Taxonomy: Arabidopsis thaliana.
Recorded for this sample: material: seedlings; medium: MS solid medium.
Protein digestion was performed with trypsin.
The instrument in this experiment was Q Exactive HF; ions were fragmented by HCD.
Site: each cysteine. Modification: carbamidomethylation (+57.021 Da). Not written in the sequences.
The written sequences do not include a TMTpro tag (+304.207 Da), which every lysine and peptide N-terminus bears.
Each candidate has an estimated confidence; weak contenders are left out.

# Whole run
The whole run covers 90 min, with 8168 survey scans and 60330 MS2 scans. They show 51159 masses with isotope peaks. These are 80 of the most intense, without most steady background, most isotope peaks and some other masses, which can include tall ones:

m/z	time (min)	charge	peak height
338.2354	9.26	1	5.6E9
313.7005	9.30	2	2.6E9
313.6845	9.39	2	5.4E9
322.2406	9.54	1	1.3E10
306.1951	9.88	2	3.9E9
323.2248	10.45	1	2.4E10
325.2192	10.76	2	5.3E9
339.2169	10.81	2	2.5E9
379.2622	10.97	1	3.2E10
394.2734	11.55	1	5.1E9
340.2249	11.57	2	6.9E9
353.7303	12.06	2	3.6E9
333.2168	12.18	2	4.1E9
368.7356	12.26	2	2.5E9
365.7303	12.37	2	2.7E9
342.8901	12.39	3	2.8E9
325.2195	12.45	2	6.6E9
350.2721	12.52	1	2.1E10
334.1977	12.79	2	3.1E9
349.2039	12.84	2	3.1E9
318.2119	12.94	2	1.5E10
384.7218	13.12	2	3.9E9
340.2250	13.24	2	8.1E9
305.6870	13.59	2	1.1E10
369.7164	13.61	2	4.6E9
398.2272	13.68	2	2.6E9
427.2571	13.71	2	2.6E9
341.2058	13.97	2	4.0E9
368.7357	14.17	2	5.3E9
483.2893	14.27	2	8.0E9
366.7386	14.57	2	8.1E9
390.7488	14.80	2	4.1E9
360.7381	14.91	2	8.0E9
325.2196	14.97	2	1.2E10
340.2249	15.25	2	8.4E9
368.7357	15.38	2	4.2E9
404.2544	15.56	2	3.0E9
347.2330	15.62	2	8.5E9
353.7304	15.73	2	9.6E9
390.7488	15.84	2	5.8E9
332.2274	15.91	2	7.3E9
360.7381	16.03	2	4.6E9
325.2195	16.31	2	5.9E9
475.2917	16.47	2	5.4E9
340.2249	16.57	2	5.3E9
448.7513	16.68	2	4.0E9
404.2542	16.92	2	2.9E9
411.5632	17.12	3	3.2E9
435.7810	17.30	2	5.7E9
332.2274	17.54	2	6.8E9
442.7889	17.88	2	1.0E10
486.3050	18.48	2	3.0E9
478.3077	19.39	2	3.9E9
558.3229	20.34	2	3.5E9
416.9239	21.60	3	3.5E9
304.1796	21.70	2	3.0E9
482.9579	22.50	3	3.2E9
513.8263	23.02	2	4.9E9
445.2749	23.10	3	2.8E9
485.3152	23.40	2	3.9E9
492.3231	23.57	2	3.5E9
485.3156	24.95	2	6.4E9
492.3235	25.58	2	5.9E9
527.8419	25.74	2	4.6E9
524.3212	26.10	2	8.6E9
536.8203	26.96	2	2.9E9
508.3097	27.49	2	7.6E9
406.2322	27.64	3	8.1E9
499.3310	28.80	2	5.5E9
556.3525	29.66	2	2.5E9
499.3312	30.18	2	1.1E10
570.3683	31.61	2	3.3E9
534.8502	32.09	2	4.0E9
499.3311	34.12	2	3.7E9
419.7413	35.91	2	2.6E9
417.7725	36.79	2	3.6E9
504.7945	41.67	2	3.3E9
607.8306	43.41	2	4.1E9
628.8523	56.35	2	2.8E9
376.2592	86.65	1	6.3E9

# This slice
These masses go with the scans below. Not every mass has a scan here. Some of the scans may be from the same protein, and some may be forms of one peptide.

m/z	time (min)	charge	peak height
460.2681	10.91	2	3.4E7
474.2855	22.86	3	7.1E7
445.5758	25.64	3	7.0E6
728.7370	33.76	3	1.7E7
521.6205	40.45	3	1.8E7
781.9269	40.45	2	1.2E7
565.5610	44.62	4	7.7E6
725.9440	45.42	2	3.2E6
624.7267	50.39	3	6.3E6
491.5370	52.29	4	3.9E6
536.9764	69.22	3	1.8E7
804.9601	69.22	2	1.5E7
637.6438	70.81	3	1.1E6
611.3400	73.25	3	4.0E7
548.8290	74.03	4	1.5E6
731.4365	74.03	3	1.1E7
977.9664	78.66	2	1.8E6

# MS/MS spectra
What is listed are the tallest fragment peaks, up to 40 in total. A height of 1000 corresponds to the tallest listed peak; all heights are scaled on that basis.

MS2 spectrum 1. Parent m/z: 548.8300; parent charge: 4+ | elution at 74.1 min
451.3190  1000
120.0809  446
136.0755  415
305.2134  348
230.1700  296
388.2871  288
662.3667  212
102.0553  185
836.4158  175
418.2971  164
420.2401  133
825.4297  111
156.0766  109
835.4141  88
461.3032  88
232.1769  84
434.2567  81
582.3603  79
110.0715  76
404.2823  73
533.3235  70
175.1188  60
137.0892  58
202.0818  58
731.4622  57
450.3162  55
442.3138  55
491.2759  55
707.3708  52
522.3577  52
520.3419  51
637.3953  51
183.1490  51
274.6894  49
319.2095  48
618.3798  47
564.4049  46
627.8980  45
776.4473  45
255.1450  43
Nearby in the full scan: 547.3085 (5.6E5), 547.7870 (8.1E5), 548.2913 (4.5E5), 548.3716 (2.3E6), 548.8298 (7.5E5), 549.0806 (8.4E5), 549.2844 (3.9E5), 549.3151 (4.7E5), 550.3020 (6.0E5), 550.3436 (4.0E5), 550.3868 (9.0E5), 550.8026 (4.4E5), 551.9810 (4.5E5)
Matches:
1. DLEYIEELKK	99%
Source protein: L-galactono-1,4-lactone dehydrogenase, mitochondrial (GLDH, Q9SU56)
Assignments:
451.3190  1000 "y1"
120.0809  446 "unassigned"
136.0755  415 "imm. Y"
305.2134  348 "cleaved tag"
230.1700  296 "unassigned"
388.2871  288 "unassigned"
662.3667  212 "b3"
102.0553  185 "imm. E"
836.4158  175 "unassigned"
418.2971  164 "unassigned"
420.2401  133 "b1"
825.4297  111 "b4"
156.0766  109 "unassigned"
835.4141  88 "unassigned"
461.3032  88 "unassigned"
232.1769  84 "unassigned"
434.2567  81 "unassigned"
582.3603  79 "unassigned"
110.0715  76 "unassigned"
404.2823  73 "unassigned"
533.3235  70 "b2"
175.1188  60 "unassigned"
137.0892  58 "unassigned"
202.0818  58 "unassigned"
731.4622  57 "unassigned"
450.3162  55 "unassigned"
442.3138  55 "y2++"
491.2759  55 "unassigned"
707.3708  52 "unassigned"
522.3577  52 "unassigned"
520.3419  51 "unassigned"
637.3953  51 "unassigned"
183.1490  51 "unassigned"
274.6894  49 "unassigned"
319.2095  48 "unassigned"
618.3798  47 "unassigned"
564.4049  46 "unassigned"
627.8980  45 "y5++"
776.4473  45 "unassigned"
255.1450  43 "unassigned"

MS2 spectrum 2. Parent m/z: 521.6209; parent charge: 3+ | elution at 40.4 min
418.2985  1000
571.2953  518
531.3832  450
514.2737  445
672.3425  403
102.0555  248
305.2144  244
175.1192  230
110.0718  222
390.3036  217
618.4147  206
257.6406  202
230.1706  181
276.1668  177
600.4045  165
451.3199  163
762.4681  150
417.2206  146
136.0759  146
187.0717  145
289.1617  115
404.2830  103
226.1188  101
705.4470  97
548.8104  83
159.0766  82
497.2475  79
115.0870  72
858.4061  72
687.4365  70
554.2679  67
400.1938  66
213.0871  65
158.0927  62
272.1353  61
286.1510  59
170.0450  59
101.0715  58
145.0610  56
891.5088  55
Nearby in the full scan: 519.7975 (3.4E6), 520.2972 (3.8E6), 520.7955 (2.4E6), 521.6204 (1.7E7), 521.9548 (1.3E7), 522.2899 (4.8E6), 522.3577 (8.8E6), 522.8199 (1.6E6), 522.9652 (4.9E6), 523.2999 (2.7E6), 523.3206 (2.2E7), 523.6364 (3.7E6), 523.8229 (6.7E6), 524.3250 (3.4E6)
Matches:
1. LLSSGETGPQNR	99%
Source protein: thiohydroximate-O-sulfate sulfate/sulfur-lyase (nitrile-forming) (AT9943_LOCUS10409, A0A7G2EIY8)
Assignments:
418.2985  1000 "b1"
571.2953  518 "y5"
531.3832  450 "b2"
514.2737  445 "y4"
672.3425  403 "y6"
102.0555  248 "imm. E"
305.2144  244 "cleaved tag"
175.1192  230 "y1"
110.0718  222 "unassigned"
390.3036  217 "a1"
618.4147  206 "b3"
257.6406  202 "y4++"
230.1706  181 "unassigned"
276.1668  177 "unassigned"
600.4045  165 "b3-H2O"
451.3199  163 "unassigned"
762.4681  150 "b5"
417.2206  146 "y3"
136.0759  146 "unassigned"
187.0717  145 "int. GE"
289.1617  115 "y2"
404.2830  103 "unassigned"
226.1188  101 "int. PQ"
705.4470  97 "b4"
548.8104  83 "unassigned"
159.0766  82 "int. TG"
497.2475  79 "y4-NH3"
115.0870  72 "unassigned"
858.4061  72 "y8"
687.4365  70 "b4-H2O"
554.2679  67 "y5-NH3"
400.1938  66 "y3-NH3"
213.0871  65 "unassigned"
158.0927  62 "y1-NH3"
272.1353  61 "y2-NH3"
286.1510  59 "y5++"
170.0450  59 "unassigned"
101.0715  58 "imm. Q"
145.0610  56 "int. SG"
891.5088  55 "b6"

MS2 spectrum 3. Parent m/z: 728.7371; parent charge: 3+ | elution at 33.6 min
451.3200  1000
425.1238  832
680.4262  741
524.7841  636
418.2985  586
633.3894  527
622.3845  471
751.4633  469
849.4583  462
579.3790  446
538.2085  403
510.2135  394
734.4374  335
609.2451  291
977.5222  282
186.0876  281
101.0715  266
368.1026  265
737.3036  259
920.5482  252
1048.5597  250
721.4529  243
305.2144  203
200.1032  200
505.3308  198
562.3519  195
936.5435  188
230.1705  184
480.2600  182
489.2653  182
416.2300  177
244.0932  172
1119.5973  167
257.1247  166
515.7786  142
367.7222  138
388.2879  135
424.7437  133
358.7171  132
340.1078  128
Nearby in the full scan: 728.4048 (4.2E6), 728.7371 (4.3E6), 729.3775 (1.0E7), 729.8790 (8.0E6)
Matches:
1. ISQTDQAAGAGQATQK isolated at M+1	99%
Source protein: Ras-related protein RABE1c (RABE1C, P28186)
Assignments:
451.3200  1000 "y1"
425.1238  832 "unassigned"
680.4262  741 "y3"
524.7841  636 "unassigned"
418.2985  586 "b1"
633.3894  527 "b3"
622.3845  471 "unassigned"
751.4633  469 "y4"
849.4583  462 "b5"
579.3790  446 "y2"
538.2085  403 "unassigned"
510.2135  394 "unassigned"
734.4374  335 "b4"
609.2451  291 "unassigned"
977.5222  282 "b6"
186.0876  281 "int. GQ"
101.0715  266 "imm. Q"
368.1026  265 "unassigned"
737.3036  259 "unassigned"
920.5482  252 "unassigned"
1048.5597  250 "b7"
721.4529  243 "unassigned"
305.2144  203 "cleaved tag"
200.1032  200 "int. QA"
505.3308  198 "b2"
562.3519  195 "y2-NH3"
936.5435  188 "y6"
230.1705  184 "unassigned"
480.2600  182 "unassigned"
489.2653  182 "unassigned"
416.2300  177 "unassigned"
244.0932  172 "int. DQ"
1119.5973  167 "b8"
257.1247  166 "int. AGQ"
515.7786  142 "unassigned"
367.7222  138 "y4-NH3++"
388.2879  135 "unassigned"
424.7437  133 "unassigned"
358.7171  132 "unassigned"
340.1078  128 "unassigned"

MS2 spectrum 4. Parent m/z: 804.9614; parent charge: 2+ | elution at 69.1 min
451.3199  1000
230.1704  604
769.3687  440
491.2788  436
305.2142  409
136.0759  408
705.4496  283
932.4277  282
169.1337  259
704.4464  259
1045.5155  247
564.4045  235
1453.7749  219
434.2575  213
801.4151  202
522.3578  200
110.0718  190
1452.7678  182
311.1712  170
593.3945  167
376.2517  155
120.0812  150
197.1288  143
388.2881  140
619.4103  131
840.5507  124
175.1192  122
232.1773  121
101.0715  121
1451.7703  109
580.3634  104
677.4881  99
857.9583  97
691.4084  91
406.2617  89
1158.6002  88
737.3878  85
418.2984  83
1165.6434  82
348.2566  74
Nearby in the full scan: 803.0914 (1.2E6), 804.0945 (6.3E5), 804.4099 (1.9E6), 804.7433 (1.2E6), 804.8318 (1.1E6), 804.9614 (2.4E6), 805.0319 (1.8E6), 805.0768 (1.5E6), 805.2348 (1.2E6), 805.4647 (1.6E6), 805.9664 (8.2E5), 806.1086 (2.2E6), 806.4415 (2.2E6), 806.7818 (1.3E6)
Matches:
1. ADYDYLIK	99%
Source protein: Ras-related protein RABE1c (RABE1C, P28186) (or a close relative)
Assignments:
451.3199  1000 "y1"
230.1704  604 "unassigned"
769.3687  440 "b4"
491.2788  436 "b2"
305.2142  409 "cleaved tag"
136.0759  408 "imm. Y"
705.4496  283 "unassigned"
932.4277  282 "b5"
169.1337  259 "unassigned"
704.4464  259 "unassigned"
1045.5155  247 "b6"
564.4045  235 "y2"
1453.7749  219 "unassigned"
434.2575  213 "unassigned"
801.4151  202 "unassigned"
522.3578  200 "unassigned"
110.0718  190 "unassigned"
1452.7678  182 "unassigned"
311.1712  170 "unassigned"
593.3945  167 "unassigned"
376.2517  155 "b1"
120.0812  150 "unassigned"
197.1288  143 "unassigned"
388.2881  140 "unassigned"
619.4103  131 "unassigned"
840.5507  124 "y4"
175.1192  122 "unassigned"
232.1773  121 "unassigned"
101.0715  121 "unassigned"
1451.7703  109 "unassigned"
580.3634  104 "unassigned"
677.4881  99 "y3"
857.9583  97 "unassigned"
691.4084  91 "unassigned"
406.2617  89 "unassigned"
1158.6002  88 "b7"
737.3878  85 "unassigned"
418.2984  83 "unassigned"
1165.6434  82 "unassigned"
348.2566  74 "a1"

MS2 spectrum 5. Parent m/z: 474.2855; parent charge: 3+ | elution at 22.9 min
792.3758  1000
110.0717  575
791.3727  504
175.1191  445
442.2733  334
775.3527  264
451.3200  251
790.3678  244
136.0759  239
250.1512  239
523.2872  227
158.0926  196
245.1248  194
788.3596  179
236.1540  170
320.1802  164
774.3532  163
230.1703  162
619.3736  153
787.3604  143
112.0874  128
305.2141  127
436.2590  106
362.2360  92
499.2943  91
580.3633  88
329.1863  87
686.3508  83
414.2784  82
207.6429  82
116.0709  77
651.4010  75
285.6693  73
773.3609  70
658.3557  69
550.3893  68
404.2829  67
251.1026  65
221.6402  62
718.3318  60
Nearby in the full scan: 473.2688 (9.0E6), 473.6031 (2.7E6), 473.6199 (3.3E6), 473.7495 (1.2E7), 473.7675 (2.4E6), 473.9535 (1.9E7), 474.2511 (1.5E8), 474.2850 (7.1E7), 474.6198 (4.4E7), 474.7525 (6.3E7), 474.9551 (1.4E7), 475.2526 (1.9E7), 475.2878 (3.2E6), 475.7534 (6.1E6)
Matches:
1. GHASIAEK	95%
Source protein: Small ribosomal subunit protein mL104 (rPPR9) (PNM1, Q9FME4)
Assignments:
792.3758  1000 "unassigned"
110.0717  575 "imm. H"
791.3727  504 "unassigned"
175.1191  445 "unassigned"
442.2733  334 "unassigned"
775.3527  264 "unassigned"
451.3200  251 "y1"
790.3678  244 "unassigned"
136.0759  239 "unassigned"
250.1512  239 "b2++"
523.2872  227 "unassigned"
158.0926  196 "unassigned"
245.1248  194 "unassigned"
788.3596  179 "unassigned"
236.1540  170 "unassigned"
320.1802  164 "b4-H2O++"
774.3532  163 "unassigned"
230.1703  162 "unassigned"
619.3736  153 "unassigned"
787.3604  143 "unassigned"
112.0874  128 "unassigned"
305.2141  127 "cleaved tag"
436.2590  106 "unassigned"
362.2360  92 "b1"
499.2943  91 "b2"
580.3633  88 "y2"
329.1863  87 "b4++"
686.3508  83 "unassigned"
414.2784  82 "unassigned"
207.6429  82 "unassigned"
116.0709  77 "unassigned"
651.4010  75 "y3"
285.6693  73 "b3++"
773.3609  70 "unassigned"
658.3557  69 "unassigned"
550.3893  68 "unassigned"
404.2829  67 "unassigned"
251.1026  65 "unassigned"
221.6402  62 "unassigned"
718.3318  60 "unassigned"

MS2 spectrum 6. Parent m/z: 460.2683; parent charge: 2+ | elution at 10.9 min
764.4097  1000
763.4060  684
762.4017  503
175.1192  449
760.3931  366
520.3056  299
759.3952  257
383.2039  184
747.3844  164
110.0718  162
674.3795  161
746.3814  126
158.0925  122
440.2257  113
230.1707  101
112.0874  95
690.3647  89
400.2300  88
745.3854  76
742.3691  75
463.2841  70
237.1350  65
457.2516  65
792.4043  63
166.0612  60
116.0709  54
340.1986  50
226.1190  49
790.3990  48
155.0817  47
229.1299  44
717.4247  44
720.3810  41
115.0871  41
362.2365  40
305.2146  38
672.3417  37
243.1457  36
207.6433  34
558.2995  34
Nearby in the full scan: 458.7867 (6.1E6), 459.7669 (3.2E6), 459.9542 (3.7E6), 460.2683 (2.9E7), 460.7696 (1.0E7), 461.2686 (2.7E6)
Matches:
1. GTGPGAR	99%
Source protein: thiohydroximate-O-sulfate sulfate/sulfur-lyase (nitrile-forming) (AT9943_LOCUS10409, A0A7G2EIY8)
Assignments:
764.4097  1000 "unassigned"
763.4060  684 "unassigned"
762.4017  503 "unassigned"
175.1192  449 "y1"
760.3931  366 "unassigned"
520.3056  299 "b3"
759.3952  257 "unassigned"
383.2039  184 "y4-NH3"
747.3844  164 "unassigned"
110.0718  162 "unassigned"
674.3795  161 "b5"
746.3814  126 "unassigned"
158.0925  122 "y1-NH3"
440.2257  113 "y5-NH3"
230.1707  101 "unassigned"
112.0874  95 "imm. R-NH3"
690.3647  89 "unassigned"
400.2300  88 "y4"
745.3854  76 "unassigned"
742.3691  75 "unassigned"
463.2841  70 "b2"
237.1350  65 "unassigned"
457.2516  65 "y5"
792.4043  63 "unassigned"
166.0612  60 "unassigned"
116.0709  54 "unassigned"
340.1986  50 "unassigned"
226.1190  49 "int. PGA"
790.3990  48 "unassigned"
155.0817  47 "unassigned"
229.1299  44 "y5++"
717.4247  44 "unassigned"
720.3810  41 "unassigned"
115.0871  41 "unassigned"
362.2365  40 "b1"
305.2146  38 "cleaved tag"
672.3417  37 "unassigned"
243.1457  36 "unassigned"
207.6433  34 "unassigned"
558.2995  34 "y6"

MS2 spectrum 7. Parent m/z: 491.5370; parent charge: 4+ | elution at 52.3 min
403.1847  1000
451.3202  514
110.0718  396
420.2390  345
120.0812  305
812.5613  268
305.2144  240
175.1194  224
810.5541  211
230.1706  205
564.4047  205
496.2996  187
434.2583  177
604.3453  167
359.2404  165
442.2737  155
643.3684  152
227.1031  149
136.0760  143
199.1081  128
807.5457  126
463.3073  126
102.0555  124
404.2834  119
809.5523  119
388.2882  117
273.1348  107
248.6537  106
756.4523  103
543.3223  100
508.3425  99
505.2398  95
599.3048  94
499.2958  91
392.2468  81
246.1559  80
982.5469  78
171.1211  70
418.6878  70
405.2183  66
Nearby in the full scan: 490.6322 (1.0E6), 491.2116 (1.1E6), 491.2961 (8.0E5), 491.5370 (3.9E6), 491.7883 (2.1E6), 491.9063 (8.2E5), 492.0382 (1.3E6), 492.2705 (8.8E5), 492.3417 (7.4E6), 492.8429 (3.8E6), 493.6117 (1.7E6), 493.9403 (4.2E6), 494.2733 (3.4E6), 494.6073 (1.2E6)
Matches:
1. EKDPELFHLAR	99%
Source protein: L-galactono-1,4-lactone dehydrogenase, mitochondrial (GLDH, Q9SU56)
Assignments:
403.1847  1000 "unassigned"
451.3202  514 "unassigned"
110.0718  396 "imm. H"
420.2390  345 "unassigned"
120.0812  305 "imm. F"
812.5613  268 "unassigned"
305.2144  240 "cleaved tag"
175.1194  224 "y1"
810.5541  211 "unassigned"
230.1706  205 "unassigned"
564.4047  205 "unassigned"
496.2996  187 "y4"
434.2583  177 "b1"
604.3453  167 "b5++"
359.2404  165 "y3"
442.2737  155 "unassigned"
643.3684  152 "y5"
227.1031  149 "unassigned"
136.0760  143 "unassigned"
199.1081  128 "unassigned"
807.5457  126 "unassigned"
463.3073  126 "unassigned"
102.0555  124 "imm. E"
404.2834  119 "unassigned"
809.5523  119 "unassigned"
388.2882  117 "unassigned"
273.1348  107 "unassigned"
248.6537  106 "y4++"
756.4523  103 "y6"
543.3223  100 "unassigned"
508.3425  99 "unassigned"
505.2398  95 "unassigned"
599.3048  94 "unassigned"
499.2958  91 "unassigned"
392.2468  81 "unassigned"
246.1559  80 "y2"
982.5469  78 "y8"
171.1211  70 "unassigned"
418.6878  70 "unassigned"
405.2183  66 "unassigned"

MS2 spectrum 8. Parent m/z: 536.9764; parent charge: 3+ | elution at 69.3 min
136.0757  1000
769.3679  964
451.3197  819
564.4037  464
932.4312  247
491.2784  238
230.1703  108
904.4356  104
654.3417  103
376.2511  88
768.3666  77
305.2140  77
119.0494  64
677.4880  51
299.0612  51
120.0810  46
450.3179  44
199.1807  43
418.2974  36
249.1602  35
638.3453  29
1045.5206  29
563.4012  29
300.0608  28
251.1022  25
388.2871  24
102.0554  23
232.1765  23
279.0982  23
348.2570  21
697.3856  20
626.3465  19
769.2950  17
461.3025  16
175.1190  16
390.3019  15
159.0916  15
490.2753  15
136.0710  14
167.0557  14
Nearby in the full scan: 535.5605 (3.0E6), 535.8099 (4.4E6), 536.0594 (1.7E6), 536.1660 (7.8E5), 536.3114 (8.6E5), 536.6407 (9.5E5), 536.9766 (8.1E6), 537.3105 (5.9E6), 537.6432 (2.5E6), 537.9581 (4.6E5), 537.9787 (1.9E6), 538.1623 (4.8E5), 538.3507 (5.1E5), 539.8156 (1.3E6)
The same neutral mass as scan 4, in a different charge state and at about the same time. Recurring here: scan 4's b1, b2, b4, b5, b6, y1, y2 and y3.
Matches:
1. ADYDYLIK	99%
Source protein: Ras-related protein RABE1c (RABE1C, P28186) (or a close relative)
Assignments:
136.0757  1000 "imm. Y"
769.3679  964 "b4"
451.3197  819 "y1"
564.4037  464 "y2"
932.4312  247 "b5"
491.2784  238 "b2"
230.1703  108 "unassigned"
904.4356  104 "a5"
654.3417  103 "b3"
376.2511  88 "b1"
768.3666  77 "unassigned"
305.2140  77 "cleaved tag"
119.0494  64 "unassigned"
677.4880  51 "y3"
299.0612  51 "unassigned"
120.0810  46 "unassigned"
450.3179  44 "unassigned"
199.1807  43 "unassigned"
418.2974  36 "unassigned"
249.1602  35 "unassigned"
638.3453  29 "unassigned"
1045.5206  29 "b6"
563.4012  29 "unassigned"
300.0608  28 "unassigned"
251.1022  25 "int. DY-CO"
388.2871  24 "unassigned"
102.0554  23 "unassigned"
232.1765  23 "unassigned"
279.0982  23 "int. DY"
348.2570  21 "a1"
697.3856  20 "unassigned"
626.3465  19 "a3"
769.2950  17 "unassigned"
461.3025  16 "unassigned"
175.1190  16 "unassigned"
390.3019  15 "unassigned"
159.0916  15 "unassigned"
490.2753  15 "unassigned"
136.0710  14 "unassigned"
167.0557  14 "unassigned"

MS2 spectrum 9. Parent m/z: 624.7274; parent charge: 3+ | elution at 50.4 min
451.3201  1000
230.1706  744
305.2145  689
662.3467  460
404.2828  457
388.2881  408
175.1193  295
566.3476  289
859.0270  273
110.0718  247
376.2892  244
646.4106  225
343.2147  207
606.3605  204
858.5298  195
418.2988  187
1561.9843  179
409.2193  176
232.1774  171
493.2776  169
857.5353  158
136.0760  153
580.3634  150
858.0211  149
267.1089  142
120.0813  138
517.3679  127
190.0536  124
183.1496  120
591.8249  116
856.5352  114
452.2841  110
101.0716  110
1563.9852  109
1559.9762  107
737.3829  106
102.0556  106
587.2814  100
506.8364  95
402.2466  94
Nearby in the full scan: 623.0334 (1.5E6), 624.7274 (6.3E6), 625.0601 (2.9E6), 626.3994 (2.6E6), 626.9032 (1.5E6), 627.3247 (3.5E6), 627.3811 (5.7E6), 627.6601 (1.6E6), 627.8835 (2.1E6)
Matches:
1. VLEVDKEK	90%
Source protein: L-galactono-1,4-lactone dehydrogenase, mitochondrial (GLDH, Q9SU56)
Assignments:
451.3201  1000 "y1"
230.1706  744 "unassigned"
305.2145  689 "cleaved tag"
662.3467  460 "unassigned"
404.2828  457 "b1"
388.2881  408 "unassigned"
175.1193  295 "unassigned"
566.3476  289 "unassigned"
859.0270  273 "unassigned"
110.0718  247 "unassigned"
376.2892  244 "a1"
646.4106  225 "b3"
343.2147  207 "unassigned"
606.3605  204 "unassigned"
858.5298  195 "unassigned"
418.2988  187 "unassigned"
1561.9843  179 "unassigned"
409.2193  176 "unassigned"
232.1774  171 "unassigned"
493.2776  169 "unassigned"
857.5353  158 "unassigned"
136.0760  153 "unassigned"
580.3634  150 "y2"
858.0211  149 "unassigned"
267.1089  142 "unassigned"
120.0813  138 "unassigned"
517.3679  127 "b2"
190.0536  124 "unassigned"
183.1496  120 "unassigned"
591.8249  116 "unassigned"
856.5352  114 "unassigned"
452.2841  110 "unassigned"
101.0716  110 "unassigned"
1563.9852  109 "unassigned"
1559.9762  107 "unassigned"
737.3829  106 "unassigned"
102.0556  106 "imm. E"
587.2814  100 "unassigned"
506.8364  95 "y3++"
402.2466  94 "unassigned"

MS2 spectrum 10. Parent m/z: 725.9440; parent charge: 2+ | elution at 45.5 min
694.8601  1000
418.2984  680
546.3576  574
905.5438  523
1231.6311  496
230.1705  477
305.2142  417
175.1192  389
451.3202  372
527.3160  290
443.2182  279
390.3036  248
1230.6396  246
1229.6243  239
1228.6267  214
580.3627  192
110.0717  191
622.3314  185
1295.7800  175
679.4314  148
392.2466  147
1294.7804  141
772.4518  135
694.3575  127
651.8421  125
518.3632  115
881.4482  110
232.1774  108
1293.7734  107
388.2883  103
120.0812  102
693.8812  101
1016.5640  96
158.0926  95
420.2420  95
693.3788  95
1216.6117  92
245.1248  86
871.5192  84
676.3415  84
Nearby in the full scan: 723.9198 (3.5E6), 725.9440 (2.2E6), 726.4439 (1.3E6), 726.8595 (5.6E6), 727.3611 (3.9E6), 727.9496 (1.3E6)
Matches:
1. LQPEVEK	80%
Source protein: Small ribosomal subunit protein mL104 (rPPR9) (PNM1, Q9FME4), if the peptide is right
Assignments:
694.8601  1000 "unassigned"
418.2984  680 "b1"
546.3576  574 "b2"
905.5438  523 "unassigned"
1231.6311  496 "unassigned"
230.1705  477 "unassigned"
305.2142  417 "cleaved tag"
175.1192  389 "unassigned"
451.3202  372 "y1"
527.3160  290 "unassigned"
443.2182  279 "unassigned"
390.3036  248 "a1"
1230.6396  246 "unassigned"
1229.6243  239 "unassigned"
1228.6267  214 "unassigned"
580.3627  192 "y2"
110.0717  191 "unassigned"
622.3314  185 "unassigned"
1295.7800  175 "unassigned"
679.4314  148 "y3"
392.2466  147 "unassigned"
1294.7804  141 "unassigned"
772.4518  135 "b4"
694.3575  127 "unassigned"
651.8421  125 "unassigned"
518.3632  115 "a2"
881.4482  110 "unassigned"
232.1774  108 "unassigned"
1293.7734  107 "unassigned"
388.2883  103 "unassigned"
120.0812  102 "unassigned"
693.8812  101 "unassigned"
1016.5640  96 "y6-NH3"
158.0926  95 "unassigned"
420.2420  95 "unassigned"
693.3788  95 "unassigned"
1216.6117  92 "unassigned"
245.1248  86 "unassigned"
871.5192  84 "b5"
676.3415  84 "unassigned"

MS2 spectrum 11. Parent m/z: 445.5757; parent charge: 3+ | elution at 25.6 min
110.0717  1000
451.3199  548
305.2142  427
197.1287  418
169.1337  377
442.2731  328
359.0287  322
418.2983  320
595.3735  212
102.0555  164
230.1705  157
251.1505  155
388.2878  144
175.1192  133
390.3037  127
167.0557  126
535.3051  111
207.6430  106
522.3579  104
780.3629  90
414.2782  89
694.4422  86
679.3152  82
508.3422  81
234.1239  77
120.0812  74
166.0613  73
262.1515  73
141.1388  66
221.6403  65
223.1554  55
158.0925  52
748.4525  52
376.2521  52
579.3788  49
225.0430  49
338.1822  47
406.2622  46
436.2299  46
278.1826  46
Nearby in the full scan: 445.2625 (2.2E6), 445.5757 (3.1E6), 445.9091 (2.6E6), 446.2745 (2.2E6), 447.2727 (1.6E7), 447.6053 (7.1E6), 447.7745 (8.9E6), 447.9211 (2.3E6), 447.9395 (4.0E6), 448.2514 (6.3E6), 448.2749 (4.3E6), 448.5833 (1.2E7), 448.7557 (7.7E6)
Matches:
1. LHTNENFR	99%
Source protein: Anthranilate N-hydroxycinnamoyl/benzoyltransferase-like protein (F11C1_140, Q9SND7)
Assignments:
110.0717  1000 "imm. H"
451.3199  548 "unassigned"
305.2142  427 "cleaved tag"
197.1287  418 "unassigned"
169.1337  377 "unassigned"
442.2731  328 "unassigned"
359.0287  322 "unassigned"
418.2983  320 "b1"
595.3735  212 "unassigned"
102.0555  164 "imm. E"
230.1705  157 "unassigned"
251.1505  155 "unassigned"
388.2878  144 "unassigned"
175.1192  133 "y1"
390.3037  127 "a1"
167.0557  126 "unassigned"
535.3051  111 "unassigned"
207.6430  106 "unassigned"
522.3579  104 "unassigned"
780.3629  90 "y6"
414.2782  89 "unassigned"
694.4422  86 "unassigned"
679.3152  82 "y5"
508.3422  81 "unassigned"
234.1239  77 "unassigned"
120.0812  74 "imm. F"
166.0613  73 "unassigned"
262.1515  73 "unassigned"
141.1388  66 "unassigned"
221.6403  65 "unassigned"
223.1554  55 "unassigned"
158.0925  52 "y1-NH3"
748.4525  52 "unassigned"
376.2521  52 "unassigned"
579.3788  49 "unassigned"
225.0430  49 "unassigned"
338.1822  47 "unassigned"
406.2622  46 "unassigned"
436.2299  46 "y3"
278.1826  46 "b2++"

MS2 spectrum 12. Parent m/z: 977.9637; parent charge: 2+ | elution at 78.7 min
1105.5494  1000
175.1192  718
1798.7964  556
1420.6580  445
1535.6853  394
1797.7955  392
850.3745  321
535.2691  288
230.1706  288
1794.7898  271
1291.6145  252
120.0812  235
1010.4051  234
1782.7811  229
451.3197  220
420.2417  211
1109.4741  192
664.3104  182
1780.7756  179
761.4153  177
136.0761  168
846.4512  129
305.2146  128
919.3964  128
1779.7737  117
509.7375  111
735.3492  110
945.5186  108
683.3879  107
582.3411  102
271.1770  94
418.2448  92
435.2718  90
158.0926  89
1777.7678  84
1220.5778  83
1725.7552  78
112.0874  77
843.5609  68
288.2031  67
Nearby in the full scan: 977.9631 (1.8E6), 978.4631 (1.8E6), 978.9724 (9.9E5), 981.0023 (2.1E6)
Matches: no confident match

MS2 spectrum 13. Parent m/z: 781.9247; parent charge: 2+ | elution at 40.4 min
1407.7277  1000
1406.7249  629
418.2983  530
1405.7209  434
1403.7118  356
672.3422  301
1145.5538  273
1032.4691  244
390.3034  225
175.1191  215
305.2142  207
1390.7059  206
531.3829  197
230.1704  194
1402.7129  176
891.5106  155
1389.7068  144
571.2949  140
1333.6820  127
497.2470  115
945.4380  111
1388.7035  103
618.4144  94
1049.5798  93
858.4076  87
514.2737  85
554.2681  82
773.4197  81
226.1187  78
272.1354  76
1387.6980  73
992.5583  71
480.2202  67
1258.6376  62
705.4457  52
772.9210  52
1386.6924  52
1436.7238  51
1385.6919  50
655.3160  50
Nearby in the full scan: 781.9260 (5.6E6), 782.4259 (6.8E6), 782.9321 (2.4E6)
The same neutral mass as scan 2, at another charge and at about the same time. Recurring here: scan 2's b3, b4, b6, y1, y4, y5, y6 and y8.
Matches:
1. LLSSGETGPQNR	99%
Source protein: thiohydroximate-O-sulfate sulfate/sulfur-lyase (nitrile-forming) (AT9943_LOCUS10409, A0A7G2EIY8)
Assignments:
1407.7277  1000 "unassigned"
1406.7249  629 "unassigned"
418.2983  530 "b1"
1405.7209  434 "unassigned"
1403.7118  356 "unassigned"
672.3422  301 "y6"
1145.5538  273 "y11"
1032.4691  244 "y10"
390.3034  225 "a1"
175.1191  215 "y1"
305.2142  207 "cleaved tag"
1390.7059  206 "unassigned"
531.3829  197 "b2"
230.1704  194 "unassigned"
1402.7129  176 "unassigned"
891.5106  155 "b6"
1389.7068  144 "unassigned"
571.2949  140 "y5"
1333.6820  127 "unassigned"
497.2470  115 "y4-NH3"
945.4380  111 "y9"
1388.7035  103 "unassigned"
618.4144  94 "b3"
1049.5798  93 "b8"
858.4076  87 "y8"
514.2737  85 "y4"
554.2681  82 "y5-NH3"
773.4197  81 "precursor-NH3++"
226.1187  78 "int. PQ"
272.1354  76 "y2-NH3"
1387.6980  73 "unassigned"
992.5583  71 "b7"
480.2202  67 "unassigned"
1258.6376  62 "unassigned"
705.4457  52 "b4"
772.9210  52 "precursor-H2O++"
1386.6924  52 "unassigned"
1436.7238  51 "unassigned"
1385.6919  50 "unassigned"
655.3160  50 "y6-NH3"

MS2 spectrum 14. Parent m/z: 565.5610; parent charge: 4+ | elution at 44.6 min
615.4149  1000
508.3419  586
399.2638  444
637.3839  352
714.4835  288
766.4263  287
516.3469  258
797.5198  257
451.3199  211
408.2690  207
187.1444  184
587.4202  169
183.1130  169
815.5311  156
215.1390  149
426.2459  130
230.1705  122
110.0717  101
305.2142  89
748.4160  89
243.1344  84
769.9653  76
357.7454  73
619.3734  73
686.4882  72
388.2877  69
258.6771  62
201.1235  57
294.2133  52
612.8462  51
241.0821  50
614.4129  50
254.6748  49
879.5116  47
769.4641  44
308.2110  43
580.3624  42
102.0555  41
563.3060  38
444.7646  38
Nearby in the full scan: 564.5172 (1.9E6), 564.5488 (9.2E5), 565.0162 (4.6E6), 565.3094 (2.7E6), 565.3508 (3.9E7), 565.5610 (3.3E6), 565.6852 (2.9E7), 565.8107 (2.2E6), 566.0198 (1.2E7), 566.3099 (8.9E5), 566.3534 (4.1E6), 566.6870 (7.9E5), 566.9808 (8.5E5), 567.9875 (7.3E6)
Matches:
1. KWEDGVGSVEHPGPR isolated at M+1	60%
2. WSDASRLLSDMLEK	10%
More than one sequence is compatible with the scan.
Source protein: thiohydroximate-O-sulfate sulfate/sulfur-lyase (nitrile-forming) (AT9943_LOCUS10409, A0A7G2EIY8), if the peptide is right
Assignments (first sequence):
615.4149  1000 "unassigned"
508.3419  586 "unassigned"
399.2638  444 "unassigned"
637.3839  352 "unassigned"
714.4835  288 "unassigned"
766.4263  287 "unassigned"
516.3469  258 "unassigned"
797.5198  257 "unassigned"
451.3199  211 "unassigned"
408.2690  207 "unassigned"
187.1444  184 "unassigned"
587.4202  169 "unassigned"
183.1130  169 "unassigned"
815.5311  156 "unassigned"
215.1390  149 "unassigned"
426.2459  130 "y4"
230.1705  122 "unassigned"
110.0717  101 "imm. H"
305.2142  89 "cleaved tag"
748.4160  89 "unassigned"
243.1344  84 "unassigned"
769.9653  76 "unassigned"
357.7454  73 "unassigned"
619.3734  73 "unassigned"
686.4882  72 "unassigned"
388.2877  69 "unassigned"
258.6771  62 "unassigned"
201.1235  57 "unassigned"
294.2133  52 "unassigned"
612.8462  51 "b5++"
241.0821  50 "unassigned"
614.4129  50 "unassigned"
254.6748  49 "unassigned"
879.5116  47 "unassigned"
769.4641  44 "unassigned"
308.2110  43 "unassigned"
580.3624  42 "unassigned"
102.0555  41 "imm. E"
563.3060  38 "y5"
444.7646  38 "unassigned"

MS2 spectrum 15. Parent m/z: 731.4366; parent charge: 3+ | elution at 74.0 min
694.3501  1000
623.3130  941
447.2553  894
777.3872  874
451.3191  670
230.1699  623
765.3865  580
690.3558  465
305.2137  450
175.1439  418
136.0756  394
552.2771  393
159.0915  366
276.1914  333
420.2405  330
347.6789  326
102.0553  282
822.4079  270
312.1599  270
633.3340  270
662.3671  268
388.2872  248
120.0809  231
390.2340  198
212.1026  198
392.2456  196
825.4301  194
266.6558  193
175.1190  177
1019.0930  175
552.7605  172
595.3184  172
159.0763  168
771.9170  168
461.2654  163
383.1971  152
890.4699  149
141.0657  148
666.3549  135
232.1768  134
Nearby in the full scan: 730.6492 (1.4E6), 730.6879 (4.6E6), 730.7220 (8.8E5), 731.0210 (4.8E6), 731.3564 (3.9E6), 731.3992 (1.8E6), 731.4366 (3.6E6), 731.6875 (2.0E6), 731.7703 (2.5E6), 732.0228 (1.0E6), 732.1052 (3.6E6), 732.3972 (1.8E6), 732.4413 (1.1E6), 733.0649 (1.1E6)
Same neutral mass as scan 1, at another charge and at about the same time. Shared peaks include that scan's b1, b3, b4 and y1.
Matches:
1. DLEYIEELKK	90%
Source protein: L-galactono-1,4-lactone dehydrogenase, mitochondrial (GLDH, Q9SU56)
Assignments:
694.3501  1000 "unassigned"
623.3130  941 "unassigned"
447.2553  894 "unassigned"
777.3872  874 "unassigned"
451.3191  670 "y1"
230.1699  623 "unassigned"
765.3865  580 "unassigned"
690.3558  465 "unassigned"
305.2137  450 "cleaved tag"
175.1439  418 "unassigned"
136.0756  394 "imm. Y"
552.2771  393 "unassigned"
159.0915  366 "unassigned"
276.1914  333 "unassigned"
420.2405  330 "b1"
347.6789  326 "unassigned"
102.0553  282 "imm. E"
822.4079  270 "unassigned"
312.1599  270 "unassigned"
633.3340  270 "unassigned"
662.3671  268 "b3"
388.2872  248 "unassigned"
120.0809  231 "unassigned"
390.2340  198 "unassigned"
212.1026  198 "unassigned"
392.2456  196 "a1"
825.4301  194 "b4"
266.6558  193 "unassigned"
175.1190  177 "unassigned"
1019.0930  175 "unassigned"
552.7605  172 "unassigned"
595.3184  172 "unassigned"
159.0763  168 "unassigned"
771.9170  168 "unassigned"
461.2654  163 "unassigned"
383.1971  152 "unassigned"
890.4699  149 "unassigned"
141.0657  148 "unassigned"
666.3549  135 "unassigned"
232.1768  134 "unassigned"

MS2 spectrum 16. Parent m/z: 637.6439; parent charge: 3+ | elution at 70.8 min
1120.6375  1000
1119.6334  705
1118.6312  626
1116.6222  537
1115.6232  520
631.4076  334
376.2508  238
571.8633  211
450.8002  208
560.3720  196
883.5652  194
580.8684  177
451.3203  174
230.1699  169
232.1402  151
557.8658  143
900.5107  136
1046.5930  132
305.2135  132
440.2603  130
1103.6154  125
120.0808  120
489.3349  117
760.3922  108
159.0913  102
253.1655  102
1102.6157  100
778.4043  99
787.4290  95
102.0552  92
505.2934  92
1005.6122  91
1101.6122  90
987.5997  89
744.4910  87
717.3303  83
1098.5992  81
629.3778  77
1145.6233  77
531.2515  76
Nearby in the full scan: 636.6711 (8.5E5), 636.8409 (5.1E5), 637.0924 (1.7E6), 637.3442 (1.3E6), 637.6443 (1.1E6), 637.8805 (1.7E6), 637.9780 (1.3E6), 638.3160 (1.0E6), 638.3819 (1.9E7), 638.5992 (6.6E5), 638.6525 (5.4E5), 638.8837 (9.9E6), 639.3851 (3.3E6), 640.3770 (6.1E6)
Matches:
1. AEWSVTSEWSPDGR	90%
Source protein: Eukaryotic translation initiation factor 2A (At1g73180, Q9CAT3)
Assignments:
1120.6375  1000 "unassigned"
1119.6334  705 "unassigned"
1118.6312  626 "unassigned"
1116.6222  537 "unassigned"
1115.6232  520 "unassigned"
631.4076  334 "unassigned"
376.2508  238 "b1"
571.8633  211 "unassigned"
450.8002  208 "unassigned"
560.3720  196 "unassigned"
883.5652  194 "unassigned"
580.8684  177 "unassigned"
451.3203  174 "unassigned"
230.1699  169 "unassigned"
232.1402  151 "y2"
557.8658  143 "unassigned"
900.5107  136 "unassigned"
1046.5930  132 "unassigned"
305.2135  132 "cleaved tag"
440.2603  130 "unassigned"
1103.6154  125 "unassigned"
120.0808  120 "unassigned"
489.3349  117 "unassigned"
760.3922  108 "b4-H2O"
159.0913  102 "imm. W"
253.1655  102 "unassigned"
1102.6157  100 "unassigned"
778.4043  99 "b4"
787.4290  95 "unassigned"
102.0552  92 "imm. E"
505.2934  92 "b2"
1005.6122  91 "unassigned"
1101.6122  90 "unassigned"
987.5997  89 "unassigned"
744.4910  87 "unassigned"
717.3303  83 "y6"
1098.5992  81 "unassigned"
629.3778  77 "unassigned"
1145.6233  77 "unassigned"
531.2515  76 "y5"

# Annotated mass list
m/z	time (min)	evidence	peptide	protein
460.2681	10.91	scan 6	GTGPGAR	thiohydroximate-O-sulfate sulfate/sulfur-lyase (nitrile-forming) (A0A7G2EIY8)
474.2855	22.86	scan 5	GHASIAEK	PNM1
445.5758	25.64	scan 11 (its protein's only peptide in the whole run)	LHTNENFR	Anthranilate N-hydroxycinnamoyl/benzoyltransferase-like protein (Q9SND7) (rests on one peptide)
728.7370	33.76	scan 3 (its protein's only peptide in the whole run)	ISQTDQAAGAGQATQK isolated at M+1	RABE1C (rests on one peptide)
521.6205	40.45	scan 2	LLSSGETGPQNR	thiohydroximate-O-sulfate sulfate/sulfur-lyase (nitrile-forming) (A0A7G2EIY8)
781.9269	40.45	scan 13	LLSSGETGPQNR	thiohydroximate-O-sulfate sulfate/sulfur-lyase (nitrile-forming) (A0A7G2EIY8)
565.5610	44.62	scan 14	KWEDGVGSVEHPGPR isolated at M+1 (uncertain)	thiohydroximate-O-sulfate sulfate/sulfur-lyase (nitrile-forming) (A0A7G2EIY8), if the peptide is right
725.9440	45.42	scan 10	LQPEVEK (uncertain)	PNM1, if the peptide is right
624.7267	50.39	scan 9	VLEVDKEK	GLDH
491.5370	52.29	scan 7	EKDPELFHLAR	GLDH
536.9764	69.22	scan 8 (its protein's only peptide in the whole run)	ADYDYLIK	RABE1C (or a close relative) (rests on one peptide)
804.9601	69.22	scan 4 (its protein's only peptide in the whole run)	ADYDYLIK	RABE1C (or a close relative) (rests on one peptide)
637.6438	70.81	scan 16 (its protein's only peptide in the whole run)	AEWSVTSEWSPDGR	Eukaryotic translation initiation factor 2A (Q9CAT3) (rests on one peptide)
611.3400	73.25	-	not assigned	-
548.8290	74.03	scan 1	DLEYIEELKK	GLDH
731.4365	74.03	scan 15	DLEYIEELKK	GLDH
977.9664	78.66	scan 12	not assigned	-

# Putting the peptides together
- Scans 1, 7, 9 and 15: 3 peptides of L-galactono-1,4-lactone dehydrogenase, mitochondrial (GLDH, Q9SU56). These scans cover residues 177-184, 260-270 and 463-472 of its 610 residues.
- Scans 2, 6 and 13: 2 peptides of thiohydroximate-O-sulfate sulfate/sulfur-lyase (nitrile-forming) (AT9943_LOCUS10409, A0A7G2EIY8). These scans cover residues 17-23 and 115-126 of its 329 residues. Scan 14 may belong here too.
- Scans 3, 4 and 8: 2 peptides of Ras-related protein RABE1c (RABE1C, P28186). These scans cover residues 10-17 and 195-210 of its 216 residues. 1 of the peptides could also come from a close relative.